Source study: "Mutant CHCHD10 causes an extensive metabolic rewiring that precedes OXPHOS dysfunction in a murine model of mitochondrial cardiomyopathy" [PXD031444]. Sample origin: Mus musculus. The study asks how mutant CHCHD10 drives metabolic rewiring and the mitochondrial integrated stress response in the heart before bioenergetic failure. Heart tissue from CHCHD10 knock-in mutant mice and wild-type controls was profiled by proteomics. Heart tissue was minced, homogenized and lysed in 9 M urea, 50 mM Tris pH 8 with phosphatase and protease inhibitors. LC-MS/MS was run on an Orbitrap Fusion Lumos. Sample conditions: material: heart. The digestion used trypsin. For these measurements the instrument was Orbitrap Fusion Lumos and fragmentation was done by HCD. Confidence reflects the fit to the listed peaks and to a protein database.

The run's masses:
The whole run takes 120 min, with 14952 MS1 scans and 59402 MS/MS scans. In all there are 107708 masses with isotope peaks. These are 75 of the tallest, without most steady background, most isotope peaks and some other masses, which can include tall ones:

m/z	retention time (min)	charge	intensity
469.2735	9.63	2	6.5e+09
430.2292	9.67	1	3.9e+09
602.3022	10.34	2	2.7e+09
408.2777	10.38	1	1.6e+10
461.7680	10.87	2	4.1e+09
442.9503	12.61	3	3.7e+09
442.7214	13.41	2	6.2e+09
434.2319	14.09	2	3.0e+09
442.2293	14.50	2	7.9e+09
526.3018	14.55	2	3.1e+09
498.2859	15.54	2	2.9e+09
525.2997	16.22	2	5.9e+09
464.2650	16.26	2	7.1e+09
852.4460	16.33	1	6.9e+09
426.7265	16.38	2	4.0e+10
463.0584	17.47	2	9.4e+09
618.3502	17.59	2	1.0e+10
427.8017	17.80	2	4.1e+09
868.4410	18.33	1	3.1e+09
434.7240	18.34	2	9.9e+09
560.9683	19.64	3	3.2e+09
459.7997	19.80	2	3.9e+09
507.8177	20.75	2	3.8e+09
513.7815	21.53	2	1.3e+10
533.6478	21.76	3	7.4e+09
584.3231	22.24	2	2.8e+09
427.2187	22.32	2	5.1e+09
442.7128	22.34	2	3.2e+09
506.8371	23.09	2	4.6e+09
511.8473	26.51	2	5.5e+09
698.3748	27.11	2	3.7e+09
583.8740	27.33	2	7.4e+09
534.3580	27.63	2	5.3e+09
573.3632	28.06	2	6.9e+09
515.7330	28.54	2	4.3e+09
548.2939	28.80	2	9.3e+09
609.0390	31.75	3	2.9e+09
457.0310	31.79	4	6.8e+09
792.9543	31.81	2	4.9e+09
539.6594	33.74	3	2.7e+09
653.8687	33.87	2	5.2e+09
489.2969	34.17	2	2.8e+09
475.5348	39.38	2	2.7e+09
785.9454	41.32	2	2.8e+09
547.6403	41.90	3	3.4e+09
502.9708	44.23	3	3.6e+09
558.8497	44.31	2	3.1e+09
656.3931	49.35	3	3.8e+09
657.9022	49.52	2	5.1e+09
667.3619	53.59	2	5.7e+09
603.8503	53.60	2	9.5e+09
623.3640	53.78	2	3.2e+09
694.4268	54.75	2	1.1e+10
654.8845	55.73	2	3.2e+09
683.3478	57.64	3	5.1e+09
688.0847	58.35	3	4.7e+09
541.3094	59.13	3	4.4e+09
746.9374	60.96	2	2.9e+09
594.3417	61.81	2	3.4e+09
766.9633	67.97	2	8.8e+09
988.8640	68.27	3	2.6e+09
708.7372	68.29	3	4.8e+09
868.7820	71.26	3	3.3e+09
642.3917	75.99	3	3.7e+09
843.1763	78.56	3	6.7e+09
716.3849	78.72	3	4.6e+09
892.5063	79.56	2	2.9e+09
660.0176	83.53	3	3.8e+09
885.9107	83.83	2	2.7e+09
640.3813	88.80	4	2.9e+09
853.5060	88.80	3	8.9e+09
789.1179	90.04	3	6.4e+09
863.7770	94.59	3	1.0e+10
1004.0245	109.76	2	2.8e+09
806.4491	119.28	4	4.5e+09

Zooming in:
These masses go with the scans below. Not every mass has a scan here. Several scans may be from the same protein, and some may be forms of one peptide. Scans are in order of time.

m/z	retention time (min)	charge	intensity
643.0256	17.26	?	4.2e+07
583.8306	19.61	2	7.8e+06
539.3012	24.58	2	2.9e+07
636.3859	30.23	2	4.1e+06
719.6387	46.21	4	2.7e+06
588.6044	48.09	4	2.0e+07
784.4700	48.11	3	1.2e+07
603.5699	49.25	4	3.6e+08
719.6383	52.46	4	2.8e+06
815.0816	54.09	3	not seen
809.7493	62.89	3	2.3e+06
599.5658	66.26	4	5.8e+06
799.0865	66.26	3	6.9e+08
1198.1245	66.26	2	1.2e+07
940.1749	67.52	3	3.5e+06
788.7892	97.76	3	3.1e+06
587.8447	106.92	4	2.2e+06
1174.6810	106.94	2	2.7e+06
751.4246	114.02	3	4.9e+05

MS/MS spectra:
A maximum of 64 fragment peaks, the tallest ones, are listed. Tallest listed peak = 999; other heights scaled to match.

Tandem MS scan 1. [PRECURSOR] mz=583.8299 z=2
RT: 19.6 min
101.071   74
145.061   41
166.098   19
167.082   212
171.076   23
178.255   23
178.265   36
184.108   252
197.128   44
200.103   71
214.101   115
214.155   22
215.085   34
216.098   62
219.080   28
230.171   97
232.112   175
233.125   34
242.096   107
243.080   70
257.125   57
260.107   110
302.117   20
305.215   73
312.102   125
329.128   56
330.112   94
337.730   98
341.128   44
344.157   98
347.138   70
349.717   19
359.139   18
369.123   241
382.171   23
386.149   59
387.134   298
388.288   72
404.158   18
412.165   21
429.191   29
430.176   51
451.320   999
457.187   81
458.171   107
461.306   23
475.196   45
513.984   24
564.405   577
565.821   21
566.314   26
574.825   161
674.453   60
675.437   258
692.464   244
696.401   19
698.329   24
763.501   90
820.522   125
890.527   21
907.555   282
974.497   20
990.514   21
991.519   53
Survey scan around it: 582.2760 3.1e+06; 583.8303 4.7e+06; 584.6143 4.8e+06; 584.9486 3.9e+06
Matched peaks: 101.071 = a1, 145.061 = internal SG, 200.103 = internal AQ, 216.098 = internal SGA, 219.080 = internal MS, 232.112 = a2, 242.096 = b2-H2O, 243.080 = b2-NH3, 257.125 = internal GAQ, 260.107 = b2, 305.215 = tag ion, 329.128 = b3-H2O, 330.112 = b3-NH3, 344.157 = internal SGAQ, 347.138 = b3, 386.149 = b4-H2O, 387.134 = b4-NH3, 404.158 = b4, 451.320 = y1, 457.187 = b5-H2O, 458.171 = b5-NH3, 475.196 = b5, 564.405 = y2, 574.825 = parent-H2O^2+, 674.453 = y3-H2O, 675.437 = y3-NH3, 692.464 = y3, 698.329 = b7-H2O, 763.501 = y4, 820.522 = y5, 890.527 = y6-NH3, 907.555 = y6
Best hit: QMSGAQIK(tmtpro) [99%]

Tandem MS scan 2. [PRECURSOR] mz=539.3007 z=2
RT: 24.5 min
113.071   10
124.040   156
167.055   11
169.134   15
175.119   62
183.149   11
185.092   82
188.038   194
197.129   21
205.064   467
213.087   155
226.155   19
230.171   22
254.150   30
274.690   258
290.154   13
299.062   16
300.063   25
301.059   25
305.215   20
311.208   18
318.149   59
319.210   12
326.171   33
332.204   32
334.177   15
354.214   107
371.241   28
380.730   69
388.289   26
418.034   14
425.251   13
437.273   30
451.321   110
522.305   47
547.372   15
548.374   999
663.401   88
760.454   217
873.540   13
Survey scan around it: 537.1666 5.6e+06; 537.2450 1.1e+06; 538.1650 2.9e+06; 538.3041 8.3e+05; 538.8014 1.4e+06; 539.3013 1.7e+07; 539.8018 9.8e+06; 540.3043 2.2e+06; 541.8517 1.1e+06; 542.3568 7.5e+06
Matched peaks: 185.092 = internal PD-CO, 205.064 = b2, 213.087 = internal PD, 254.150 = b3-CH4SO, 290.154 = a3, 305.215 = tag ion, 318.149 = b3, 326.171 = internal LPD, 380.730 = y4^2+, 437.273 = y5^2+, 451.321 = y1, 548.374 = y2, 663.401 = y3, 760.454 = y4, 873.540 = y5
Best hit: GM(ox)LPDPK(tmtpro) [99%]

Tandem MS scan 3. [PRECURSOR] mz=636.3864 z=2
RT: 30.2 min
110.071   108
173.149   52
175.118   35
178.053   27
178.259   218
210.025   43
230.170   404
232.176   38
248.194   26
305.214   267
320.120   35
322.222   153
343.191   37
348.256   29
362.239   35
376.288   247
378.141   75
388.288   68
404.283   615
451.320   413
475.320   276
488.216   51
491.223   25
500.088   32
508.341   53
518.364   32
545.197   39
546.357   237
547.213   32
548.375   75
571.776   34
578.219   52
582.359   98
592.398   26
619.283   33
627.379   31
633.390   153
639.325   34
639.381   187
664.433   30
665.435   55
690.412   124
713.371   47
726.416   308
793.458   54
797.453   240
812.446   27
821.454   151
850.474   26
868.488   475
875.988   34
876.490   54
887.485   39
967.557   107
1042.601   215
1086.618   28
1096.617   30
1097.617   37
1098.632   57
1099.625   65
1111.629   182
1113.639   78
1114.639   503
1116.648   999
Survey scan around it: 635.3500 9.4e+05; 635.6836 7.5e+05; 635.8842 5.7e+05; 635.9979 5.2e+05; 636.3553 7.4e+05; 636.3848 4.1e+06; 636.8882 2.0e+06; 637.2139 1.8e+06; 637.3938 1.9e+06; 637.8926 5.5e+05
Matched peaks: 305.214 = tag ion, 362.239 = b1, 451.320 = y1, 475.320 = b2, 518.364 = a3, 546.357 = b3, 582.359 = y2, 627.379 = parent-H2O^2+, 633.390 = b4, 639.381 = y3, 690.412 = b5, 726.416 = y4, 793.458 = a6, 797.453 = y5, 821.454 = b6
Best hit: (tmtpro)-GIASGMK(tmtpro) [99%]

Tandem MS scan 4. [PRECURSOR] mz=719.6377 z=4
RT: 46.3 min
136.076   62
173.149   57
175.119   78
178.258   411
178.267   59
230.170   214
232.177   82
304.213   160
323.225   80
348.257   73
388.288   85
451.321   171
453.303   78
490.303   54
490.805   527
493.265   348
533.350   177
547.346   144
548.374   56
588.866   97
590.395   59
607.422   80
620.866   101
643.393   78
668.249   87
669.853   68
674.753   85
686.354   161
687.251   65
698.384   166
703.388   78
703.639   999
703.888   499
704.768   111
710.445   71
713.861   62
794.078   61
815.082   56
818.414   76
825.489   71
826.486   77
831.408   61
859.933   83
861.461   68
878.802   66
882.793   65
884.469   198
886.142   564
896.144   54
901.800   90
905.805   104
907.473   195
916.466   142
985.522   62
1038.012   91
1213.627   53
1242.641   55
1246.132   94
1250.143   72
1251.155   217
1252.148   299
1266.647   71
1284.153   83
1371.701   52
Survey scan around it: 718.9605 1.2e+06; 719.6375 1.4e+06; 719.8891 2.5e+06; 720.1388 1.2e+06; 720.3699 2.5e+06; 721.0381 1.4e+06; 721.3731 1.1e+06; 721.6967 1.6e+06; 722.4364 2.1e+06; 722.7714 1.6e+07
Matched peaks: 136.076 = imm(Y), 304.213 = y2^2+, 451.321 = y1, 490.805 = b4^2+, 493.265 = y4^2+, 547.346 = b5^2+, 590.395 = y2-NH3, 607.422 = y2, 620.866 = b6^2+, 686.354 = y8^2+, 703.639 = parent-CH4SO^4+, 703.888 = parent-CH4SO^4+ isotope, 818.414 = y10^2+, 825.489 = y3, 985.522 = y4, 1213.627 = y6, 1371.701 = y8
Best hit: (tmtpro)-K(tmtpro)GADIM(ox)YTGTLDC(cam)W(diox)RK(tmtpro) [90%]

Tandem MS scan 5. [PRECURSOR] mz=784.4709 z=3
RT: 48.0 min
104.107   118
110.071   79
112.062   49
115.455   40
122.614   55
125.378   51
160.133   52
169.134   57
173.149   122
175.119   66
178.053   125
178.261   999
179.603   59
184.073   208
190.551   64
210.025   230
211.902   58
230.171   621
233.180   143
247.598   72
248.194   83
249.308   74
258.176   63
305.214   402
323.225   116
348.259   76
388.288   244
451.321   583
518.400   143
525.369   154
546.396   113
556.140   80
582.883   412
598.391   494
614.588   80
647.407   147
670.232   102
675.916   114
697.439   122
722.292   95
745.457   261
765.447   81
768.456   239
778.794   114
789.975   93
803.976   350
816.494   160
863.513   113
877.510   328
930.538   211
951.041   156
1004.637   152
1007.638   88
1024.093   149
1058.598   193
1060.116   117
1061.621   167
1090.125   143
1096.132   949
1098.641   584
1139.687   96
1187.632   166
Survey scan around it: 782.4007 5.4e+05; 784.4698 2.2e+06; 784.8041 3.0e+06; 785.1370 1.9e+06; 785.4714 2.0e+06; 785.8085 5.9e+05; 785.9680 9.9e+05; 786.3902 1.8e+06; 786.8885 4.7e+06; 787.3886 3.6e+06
Matched peaks: 305.214 = tag ion, 451.321 = y1, 518.400 = a2, 525.369 = b4^2+, 546.396 = b2, 582.883 = b5^2+, 598.391 = y2, 647.407 = b6^2+, 675.916 = b7^2+, 745.457 = y3, 768.456 = b9^2+, 778.794 = parent-NH3^3+, 803.976 = b10^2+, 816.494 = y4, 877.510 = b11^2+, 930.538 = y5, 951.041 = b12^2+, 1058.598 = y7, 1187.632 = y8
Best hit: (tmtpro)-KIAK(tmtpro)DEGANAFFK(tmtpro) [85%]; or K(tmtpro)IAK(tmtpro)DEGANAFFK(tmtpro) [15%]
Too few site-determining ions to place the modification firmly.

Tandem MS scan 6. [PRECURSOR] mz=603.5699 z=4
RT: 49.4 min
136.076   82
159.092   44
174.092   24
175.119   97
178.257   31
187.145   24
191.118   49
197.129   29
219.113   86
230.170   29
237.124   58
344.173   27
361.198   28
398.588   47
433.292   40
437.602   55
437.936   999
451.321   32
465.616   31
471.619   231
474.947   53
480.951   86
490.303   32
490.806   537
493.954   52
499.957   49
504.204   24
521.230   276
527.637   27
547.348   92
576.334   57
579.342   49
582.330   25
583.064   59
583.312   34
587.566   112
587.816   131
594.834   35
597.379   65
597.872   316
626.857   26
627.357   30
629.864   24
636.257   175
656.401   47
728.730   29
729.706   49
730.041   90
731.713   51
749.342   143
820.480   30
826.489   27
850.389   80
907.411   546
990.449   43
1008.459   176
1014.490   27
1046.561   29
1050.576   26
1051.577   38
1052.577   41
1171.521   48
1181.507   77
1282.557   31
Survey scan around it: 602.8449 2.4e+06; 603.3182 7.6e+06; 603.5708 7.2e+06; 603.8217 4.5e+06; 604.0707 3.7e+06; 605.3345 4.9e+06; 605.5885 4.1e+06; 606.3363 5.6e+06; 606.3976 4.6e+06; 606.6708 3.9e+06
Relative to scan 4, this peptide measures about 464.27 Da lighter. Recurring here: that scan's b4^2+ and b5^2+. Shifted by that mass: that scan's y6 to 749.342 (y5 here), y8 to 907.411 (y7 here).
Matched peaks: 136.076 = imm(Y), 159.092 = imm(W), 175.119 = y1, 344.173 = y2-NH3, 361.198 = y2, 433.292 = b3^2+, 490.806 = b4^2+, 504.204 = y3-NH3, 521.230 = y3, 547.348 = b5^2+, 587.566 = parent-CH4SO^4+, 587.816 = parent-CH4SO^4+ isotope, 636.257 = y4, 749.342 = y5, 850.389 = y6, 907.411 = y7, 990.449 = y8-H2O, 1008.459 = y8, 1171.521 = y9
Best hit: (tmtpro)-K(tmtpro)GADIM(ox)YTGTLDC(cam)WR [90%]

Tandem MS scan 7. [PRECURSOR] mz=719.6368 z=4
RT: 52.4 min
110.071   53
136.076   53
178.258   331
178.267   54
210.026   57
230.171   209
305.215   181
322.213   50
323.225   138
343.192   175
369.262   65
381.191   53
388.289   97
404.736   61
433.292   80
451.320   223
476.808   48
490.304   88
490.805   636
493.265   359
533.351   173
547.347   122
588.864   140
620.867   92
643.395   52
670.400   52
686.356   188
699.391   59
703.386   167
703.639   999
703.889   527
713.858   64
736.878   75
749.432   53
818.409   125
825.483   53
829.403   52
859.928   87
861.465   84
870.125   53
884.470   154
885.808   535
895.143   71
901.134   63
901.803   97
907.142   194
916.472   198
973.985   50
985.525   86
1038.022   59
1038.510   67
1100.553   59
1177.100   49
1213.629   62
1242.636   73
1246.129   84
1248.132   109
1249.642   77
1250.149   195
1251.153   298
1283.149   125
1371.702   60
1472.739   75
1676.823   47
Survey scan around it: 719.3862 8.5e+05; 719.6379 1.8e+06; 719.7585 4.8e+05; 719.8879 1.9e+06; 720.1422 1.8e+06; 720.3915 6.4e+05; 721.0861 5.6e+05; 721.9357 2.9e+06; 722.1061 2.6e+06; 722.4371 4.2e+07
The same precursor as scan 4, but 6 min later. Shared peaks include scan 4's y1, y3, y4, y4^2+, y6, y8, y8^2+ and y10^2+.
Matched peaks: 136.076 = imm(Y), 305.215 = tag ion, 369.262 = b1^2+, 404.736 = y3-NH3^2+, 433.292 = b3^2+, 451.320 = y1, 490.805 = b4^2+, 493.265 = y4^2+, 547.347 = b5^2+, 620.867 = b6^2+, 686.356 = y8^2+, 703.639 = parent-CH4SO^4+, 703.889 = parent-CH4SO^4+ isotope, 736.878 = y9^2+, 818.409 = y10^2+, 825.483 = y3, 985.525 = y4, 1100.553 = y5, 1213.629 = y6, 1371.702 = y8, 1472.739 = y9
Best hit: (tmtpro)-K(tmtpro)GADIM(ox)YTGTLDC(cam)W(diox)RK(tmtpro) [90%]

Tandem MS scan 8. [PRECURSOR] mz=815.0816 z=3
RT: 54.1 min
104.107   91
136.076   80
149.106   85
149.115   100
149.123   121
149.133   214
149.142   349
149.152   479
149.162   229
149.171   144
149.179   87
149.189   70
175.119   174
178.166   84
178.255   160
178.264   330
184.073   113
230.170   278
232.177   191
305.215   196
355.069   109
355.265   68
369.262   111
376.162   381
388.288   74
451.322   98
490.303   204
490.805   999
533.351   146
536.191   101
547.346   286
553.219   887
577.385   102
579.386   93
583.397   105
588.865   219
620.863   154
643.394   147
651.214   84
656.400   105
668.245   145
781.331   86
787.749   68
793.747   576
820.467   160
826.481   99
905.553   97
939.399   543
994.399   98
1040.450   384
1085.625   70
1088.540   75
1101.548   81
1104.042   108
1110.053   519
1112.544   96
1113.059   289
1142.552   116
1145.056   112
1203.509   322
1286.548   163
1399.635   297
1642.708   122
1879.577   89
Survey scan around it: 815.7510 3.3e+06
Against scan 6, the neutral mass is about 31.97 Da heavier. Recurring here: that scan's b4^2+, b5^2+ and y1. Moved by the same mass: scan 6's y4 to 668.245, y5 to 781.331, y7 to 939.399, y8 to 1040.450, y9 to 1203.509.
Matched peaks: 136.076 = imm(Y), 175.119 = y1, 305.215 = tag ion, 369.262 = b1^2+, 376.162 = y2-NH3, 490.805 = b4^2+, 536.191 = y3-NH3, 547.346 = b5^2+, 553.219 = y3, 620.863 = b6^2+, 651.214 = y4-NH3, 668.245 = y4, 781.331 = y5, 793.747 = parent-CH4SO^3+, 939.399 = y7, 1040.450 = y8, 1203.509 = y9, 1286.548 = y10-CH4SO, 1399.635 = y11-CH4SO, 1642.708 = y14-CH4SO
Best hit: (tmtpro)-K(tmtpro)GADIM(ox)YTGTLDC(cam)W(diox)R [90%]

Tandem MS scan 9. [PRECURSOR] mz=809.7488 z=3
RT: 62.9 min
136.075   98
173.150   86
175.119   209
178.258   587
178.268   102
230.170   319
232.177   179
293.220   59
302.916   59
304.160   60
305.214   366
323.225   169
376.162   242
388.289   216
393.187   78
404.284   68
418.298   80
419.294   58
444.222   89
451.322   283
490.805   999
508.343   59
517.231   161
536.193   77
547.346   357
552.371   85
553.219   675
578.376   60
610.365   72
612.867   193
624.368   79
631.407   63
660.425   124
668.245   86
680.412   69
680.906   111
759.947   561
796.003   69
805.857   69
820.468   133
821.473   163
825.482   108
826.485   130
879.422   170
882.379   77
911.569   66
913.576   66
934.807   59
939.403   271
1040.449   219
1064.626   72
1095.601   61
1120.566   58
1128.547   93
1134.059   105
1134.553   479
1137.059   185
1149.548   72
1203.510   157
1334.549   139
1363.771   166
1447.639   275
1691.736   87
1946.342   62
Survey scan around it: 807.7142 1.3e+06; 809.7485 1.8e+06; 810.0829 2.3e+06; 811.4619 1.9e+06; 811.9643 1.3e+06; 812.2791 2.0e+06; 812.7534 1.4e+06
Compared with scan 8, the neutral mass is about 16.00 Da lighter. The peaks in common include scan 8's b4^2+, b5^2+, y1, y3, y4, y7, y8 and y9. Shifted by that mass, divided by the ion's charge: scan 8's b6^2+ to 612.867.
Matched peaks: 136.075 = imm(Y), 175.119 = y1, 305.214 = tag ion, 376.162 = y2-NH3, 393.187 = y2, 490.805 = b4^2+, 536.193 = y3-NH3, 547.346 = b5^2+, 553.219 = y3, 612.867 = b6^2+, 668.245 = y4, 882.379 = y6, 939.403 = y7, 1040.449 = y8, 1203.510 = y9, 1334.549 = y10, 1447.639 = y11
Best hit: (tmtpro)-K(tmtpro)GADIMYTGTLDC(cam)W(diox)R [90%]

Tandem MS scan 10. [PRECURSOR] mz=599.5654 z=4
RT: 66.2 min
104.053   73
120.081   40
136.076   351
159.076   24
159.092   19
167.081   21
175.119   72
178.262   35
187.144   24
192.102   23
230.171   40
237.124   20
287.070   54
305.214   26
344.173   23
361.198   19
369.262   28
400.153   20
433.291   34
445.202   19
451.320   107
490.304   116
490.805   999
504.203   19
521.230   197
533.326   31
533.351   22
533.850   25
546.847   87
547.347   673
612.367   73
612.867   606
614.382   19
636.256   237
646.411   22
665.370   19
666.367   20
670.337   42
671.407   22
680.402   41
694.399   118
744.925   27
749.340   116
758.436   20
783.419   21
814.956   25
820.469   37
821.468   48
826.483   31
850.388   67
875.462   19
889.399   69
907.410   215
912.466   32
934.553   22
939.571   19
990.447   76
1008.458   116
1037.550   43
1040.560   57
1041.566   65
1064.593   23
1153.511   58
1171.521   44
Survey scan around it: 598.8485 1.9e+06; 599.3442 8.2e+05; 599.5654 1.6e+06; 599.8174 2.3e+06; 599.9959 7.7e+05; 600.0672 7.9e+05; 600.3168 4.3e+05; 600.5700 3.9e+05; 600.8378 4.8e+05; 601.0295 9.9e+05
Against scan 6, this peptide measures about 16.02 Da lighter. Shared peaks include scan 6's y2, y3, y4, y5, y6, y7, y8 and y9.
Matched peaks: 104.053 = imm(M), 136.076 = imm(Y), 159.076 = internal TG, 159.092 = imm(W), 175.119 = y1, 305.214 = tag ion, 344.173 = y2-NH3, 361.198 = y2, 369.262 = b1^2+, 433.291 = b3^2+, 445.202 = y7-H2O^2+, 490.805 = b4^2+, 504.203 = y3-NH3, 521.230 = y3, 547.347 = b5^2+, 612.867 = b6^2+, 636.256 = y4, 694.399 = b7^2+, 744.925 = b8^2+, 749.340 = y5, 814.956 = b10-H2O^2+, 850.388 = y6, 889.399 = y7-H2O, 907.410 = y7, 990.447 = y8-H2O, 1008.458 = y8, 1153.511 = y9-H2O, 1171.521 = y9
Best hit: (tmtpro)-K(tmtpro)GADIMYTGTLDC(cam)WR [99%]

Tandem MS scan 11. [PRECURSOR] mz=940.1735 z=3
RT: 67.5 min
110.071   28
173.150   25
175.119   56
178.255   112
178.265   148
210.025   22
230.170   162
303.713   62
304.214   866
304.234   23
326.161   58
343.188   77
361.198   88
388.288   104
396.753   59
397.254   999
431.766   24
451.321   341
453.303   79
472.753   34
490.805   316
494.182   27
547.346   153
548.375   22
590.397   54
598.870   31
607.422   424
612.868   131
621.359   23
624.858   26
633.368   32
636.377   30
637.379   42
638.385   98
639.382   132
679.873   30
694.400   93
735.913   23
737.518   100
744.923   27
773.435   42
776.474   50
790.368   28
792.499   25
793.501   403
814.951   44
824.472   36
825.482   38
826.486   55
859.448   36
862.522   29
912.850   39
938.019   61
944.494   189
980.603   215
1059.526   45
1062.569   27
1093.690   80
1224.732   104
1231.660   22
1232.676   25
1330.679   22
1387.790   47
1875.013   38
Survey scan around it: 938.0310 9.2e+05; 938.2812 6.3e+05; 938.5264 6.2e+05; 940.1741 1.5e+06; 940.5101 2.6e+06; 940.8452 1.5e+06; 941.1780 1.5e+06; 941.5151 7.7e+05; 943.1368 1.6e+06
Relative to scan 10, this peptide measures about 423.27 Da heavier. Recurring here: that scan's b4^2+, b5^2+, b6^2+, b7^2+ and b8^2+. Shifted by that mass: scan 10's y3 to 944.494 (y4 here), y4 to 1059.526 (y5 here), y7 to 1330.679 (y8 here).
Matched peaks: 304.214 = y2^2+, 343.188 = internal WR, 397.254 = y3^2+, 451.321 = y1, 472.753 = y4^2+, 490.805 = b4^2+, 494.182 = internal C(triox)WR, 547.346 = b5^2+, 590.397 = y2-NH3, 607.422 = y2, 612.868 = b6^2+, 694.400 = b7^2+, 735.913 = b8-H2O^2+, 737.518 = b1, 744.923 = b8^2+, 773.435 = b9^2+, 776.474 = y3-NH3, 793.501 = y3, 814.951 = b10-H2O^2+, 938.019 = b12^2+, 944.494 = y4, 980.603 = b4, 1059.526 = y5, 1093.690 = b5, 1224.732 = b6, 1330.679 = y8, 1387.790 = b7, 1875.013 = b12
Best hit: (tmtpro)-K(tmtpro)GADIMYTGTLDC(triox)WRK(tmtpro) [90%]

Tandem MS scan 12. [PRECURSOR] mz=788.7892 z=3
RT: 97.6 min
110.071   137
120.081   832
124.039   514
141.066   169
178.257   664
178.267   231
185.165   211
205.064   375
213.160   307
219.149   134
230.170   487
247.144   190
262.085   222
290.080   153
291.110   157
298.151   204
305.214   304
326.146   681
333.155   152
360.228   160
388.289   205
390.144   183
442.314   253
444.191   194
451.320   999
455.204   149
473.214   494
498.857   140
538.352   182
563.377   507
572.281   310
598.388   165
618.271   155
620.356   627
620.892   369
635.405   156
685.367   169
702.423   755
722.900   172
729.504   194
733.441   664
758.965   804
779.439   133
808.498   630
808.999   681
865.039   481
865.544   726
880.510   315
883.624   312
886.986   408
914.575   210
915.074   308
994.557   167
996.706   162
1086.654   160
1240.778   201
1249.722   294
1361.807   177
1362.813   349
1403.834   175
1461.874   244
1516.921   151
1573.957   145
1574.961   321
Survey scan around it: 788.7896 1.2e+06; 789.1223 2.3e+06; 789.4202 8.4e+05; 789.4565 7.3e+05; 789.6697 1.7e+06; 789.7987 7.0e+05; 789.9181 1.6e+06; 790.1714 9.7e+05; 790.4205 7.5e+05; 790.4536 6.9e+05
Matched peaks: 120.081 = imm(F), 141.066 = b2-CH4SO, 205.064 = b2, 262.085 = b3, 305.214 = tag ion, 326.146 = b5-CH4SO, 333.155 = internal GGAF, 360.228 = internal FVL, 390.144 = b5, 442.314 = y2^2+, 451.320 = y1, 473.214 = b6-CH4SO, 498.857 = y3^2+, 563.377 = y4^2+, 572.281 = b7-CH4SO, 618.271 = b7-H2O, 620.892 = y5^2+, 685.367 = b8-CH4SO, 702.423 = y6^2+, 758.965 = y7^2+, 808.498 = y8^2+, 808.999 = y8^2+ isotope, 865.039 = y9^2+, 865.544 = y9^2+ isotope, 883.624 = y2, 914.575 = y10^2+, 915.074 = y10^2+ isotope, 996.706 = y3, 1240.778 = y5, 1403.834 = y6, 1516.921 = y7
Best hit: GM(ox)GGAFVLVLYDEIK(tmtpro)K(tmtpro) [99%]

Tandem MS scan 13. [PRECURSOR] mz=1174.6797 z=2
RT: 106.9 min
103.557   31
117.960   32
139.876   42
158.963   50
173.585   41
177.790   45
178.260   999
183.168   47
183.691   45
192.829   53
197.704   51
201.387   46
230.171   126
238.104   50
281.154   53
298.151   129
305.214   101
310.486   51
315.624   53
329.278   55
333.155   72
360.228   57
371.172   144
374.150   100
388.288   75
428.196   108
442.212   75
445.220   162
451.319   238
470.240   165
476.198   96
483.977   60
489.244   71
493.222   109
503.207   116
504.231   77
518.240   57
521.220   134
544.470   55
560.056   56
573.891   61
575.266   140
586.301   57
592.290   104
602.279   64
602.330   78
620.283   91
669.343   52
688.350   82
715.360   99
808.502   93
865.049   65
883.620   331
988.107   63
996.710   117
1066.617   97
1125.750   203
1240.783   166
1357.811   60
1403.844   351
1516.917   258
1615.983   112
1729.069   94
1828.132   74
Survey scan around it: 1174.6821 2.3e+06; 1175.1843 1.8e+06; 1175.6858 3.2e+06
Compared with scan 12, the neutral mass is about 16.00 Da lighter. Shared peaks include scan 12's y1, y2, y3, y5, y6, y7, y8^2+ and y9^2+. Moved by the same mass: scan 12's b5 to 374.150.
Matched peaks: 305.214 = tag ion, 333.155 = internal GGAF, 360.228 = internal FVL, 374.150 = b5, 451.319 = y1, 493.222 = a6, 503.207 = b6-H2O, 521.220 = b6, 592.290 = a7, 602.279 = b7-H2O, 620.283 = b7, 715.360 = b8-H2O, 808.502 = y8^2+, 865.049 = y9^2+, 883.620 = y2, 988.107 = y11^2+, 996.710 = y3, 1125.750 = y4, 1240.783 = y5, 1403.844 = y6, 1516.917 = y7, 1615.983 = y8, 1729.069 = y9, 1828.132 = y10
Best hit: GMGGAFVLVLYDEIK(tmtpro)K(tmtpro) [99%]

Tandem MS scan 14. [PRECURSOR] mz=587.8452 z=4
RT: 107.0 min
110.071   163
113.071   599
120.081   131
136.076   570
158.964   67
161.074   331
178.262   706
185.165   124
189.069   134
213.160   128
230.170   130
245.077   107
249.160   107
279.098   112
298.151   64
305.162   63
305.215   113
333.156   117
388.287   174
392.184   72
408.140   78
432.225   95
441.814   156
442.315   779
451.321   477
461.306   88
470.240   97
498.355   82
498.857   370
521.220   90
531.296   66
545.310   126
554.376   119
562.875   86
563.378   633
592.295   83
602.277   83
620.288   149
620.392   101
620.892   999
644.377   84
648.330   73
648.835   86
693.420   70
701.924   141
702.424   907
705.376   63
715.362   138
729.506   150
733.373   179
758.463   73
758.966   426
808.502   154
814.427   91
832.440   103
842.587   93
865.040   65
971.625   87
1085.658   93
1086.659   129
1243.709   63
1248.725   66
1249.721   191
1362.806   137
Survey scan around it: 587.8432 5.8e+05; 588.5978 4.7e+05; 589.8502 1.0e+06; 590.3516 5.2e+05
Same neutral mass as scan 13, at another charge and at about the same time. Shared peaks include that scan's b6, b7, y1, y8^2+ and y9^2+.
Matched peaks: 120.081 = imm(F), 136.076 = imm(Y), 161.074 = a2, 185.165 = internal VL-CO, 189.069 = b2, 213.160 = internal VL, 245.077 = internal DE, 279.098 = internal YD, 305.215 = tag ion, 333.156 = internal GGAF, 392.184 = internal LYD, 408.140 = internal YDE, 442.315 = y2^2+, 451.321 = y1, 498.857 = y3^2+, 521.220 = b6, 554.376 = y4-H2O^2+, 563.378 = y4^2+, 592.295 = a7, 602.277 = b7-H2O, 620.288 = b7, 620.892 = y5^2+, 693.420 = y6-H2O^2+, 702.424 = y6^2+, 705.376 = a8, 715.362 = b8-H2O, 733.373 = b8, 758.966 = y7^2+, 808.502 = y8^2+, 814.427 = b9-H2O, 832.440 = b9, 865.040 = y9^2+
Best hit: GMGGAFVLVLYDEIK(tmtpro)K(tmtpro) [99%]

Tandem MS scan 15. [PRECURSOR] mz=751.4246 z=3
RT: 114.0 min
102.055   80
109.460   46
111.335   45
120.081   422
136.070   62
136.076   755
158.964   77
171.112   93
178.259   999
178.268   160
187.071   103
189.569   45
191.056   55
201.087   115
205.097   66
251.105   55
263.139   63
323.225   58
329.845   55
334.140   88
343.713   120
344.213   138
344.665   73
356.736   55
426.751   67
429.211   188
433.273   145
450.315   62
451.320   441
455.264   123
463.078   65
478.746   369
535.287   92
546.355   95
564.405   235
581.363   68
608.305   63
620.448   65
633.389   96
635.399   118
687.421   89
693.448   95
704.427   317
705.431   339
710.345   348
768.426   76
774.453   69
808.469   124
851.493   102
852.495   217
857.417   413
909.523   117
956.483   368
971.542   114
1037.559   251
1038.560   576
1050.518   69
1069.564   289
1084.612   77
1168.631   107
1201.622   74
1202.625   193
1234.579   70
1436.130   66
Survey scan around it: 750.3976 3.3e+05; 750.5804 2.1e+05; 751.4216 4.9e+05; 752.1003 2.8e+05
Matched peaks: 102.055 = imm(E), 120.081 = imm(F), 136.076 = imm(Y), 451.320 = y1, 564.405 = y2, 693.448 = y3, 710.345 = b5, 808.469 = y4, 857.417 = b6, 956.483 = b7, 971.542 = y5, 1069.564 = b8, 1084.612 = y6, 1168.631 = b9
Best hit: (tmtpro)-GM(diox)GGAFVLVLYDEIK(tmtpro) [85%]

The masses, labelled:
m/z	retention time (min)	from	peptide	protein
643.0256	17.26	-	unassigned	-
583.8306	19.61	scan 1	QMSGAQIK(tmtpro)	Pcbp1 (or a close relative)
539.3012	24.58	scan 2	GM(ox)LPDPK(tmtpro)	Slc25a4 (or a close relative)
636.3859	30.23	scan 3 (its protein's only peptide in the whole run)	(tmtpro)-GIASGMK(tmtpro)	Epha3 (or a close relative) (rests on one peptide)
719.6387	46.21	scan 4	(tmtpro)-K(tmtpro)GADIM(ox)YTGTLDC(cam)W(diox)RK(tmtpro)	Slc25a4
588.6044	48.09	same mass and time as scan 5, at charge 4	(tmtpro)-KIAK(tmtpro)DEGANAFFK(tmtpro) (site uncertain)	Slc25a4
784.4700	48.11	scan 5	(tmtpro)-KIAK(tmtpro)DEGANAFFK(tmtpro) (site uncertain)	Slc25a4
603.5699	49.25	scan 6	(tmtpro)-K(tmtpro)GADIM(ox)YTGTLDC(cam)WR	Slc25a4
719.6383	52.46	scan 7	(tmtpro)-K(tmtpro)GADIM(ox)YTGTLDC(cam)W(diox)RK(tmtpro)	Slc25a4
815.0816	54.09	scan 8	(tmtpro)-K(tmtpro)GADIM(ox)YTGTLDC(cam)W(diox)R	Slc25a4
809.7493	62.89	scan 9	(tmtpro)-K(tmtpro)GADIMYTGTLDC(cam)W(diox)R	Slc25a4
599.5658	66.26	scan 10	(tmtpro)-K(tmtpro)GADIMYTGTLDC(cam)WR	Slc25a4
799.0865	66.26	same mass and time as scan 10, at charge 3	(tmtpro)-K(tmtpro)GADIMYTGTLDC(cam)WR	Slc25a4
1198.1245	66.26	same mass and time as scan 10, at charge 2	(tmtpro)-K(tmtpro)GADIMYTGTLDC(cam)WR	Slc25a4
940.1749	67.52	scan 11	(tmtpro)-K(tmtpro)GADIMYTGTLDC(triox)WRK(tmtpro)	Slc25a4
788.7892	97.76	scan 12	GM(ox)GGAFVLVLYDEIK(tmtpro)K(tmtpro)	Slc25a4 (or a close relative)
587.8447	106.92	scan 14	GMGGAFVLVLYDEIK(tmtpro)K(tmtpro)	Slc25a4 (or a close relative)
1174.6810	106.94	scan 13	GMGGAFVLVLYDEIK(tmtpro)K(tmtpro)	Slc25a4 (or a close relative)
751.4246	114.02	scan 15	(tmtpro)-GM(diox)GGAFVLVLYDEIK(tmtpro)	Slc25a4 (or a close relative)

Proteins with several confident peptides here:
- Scans 2, 4, 5, 6, 7, 8, 9, 10, 11, 12, 13, 14 and 15: 6 peptides of ADP/ATP translocase 1 (Slc25a4, P48962). These scans cover residues 200-206, 245-272 and 281-296 of its 298 residues. 3 of the peptides could also come from a close relative.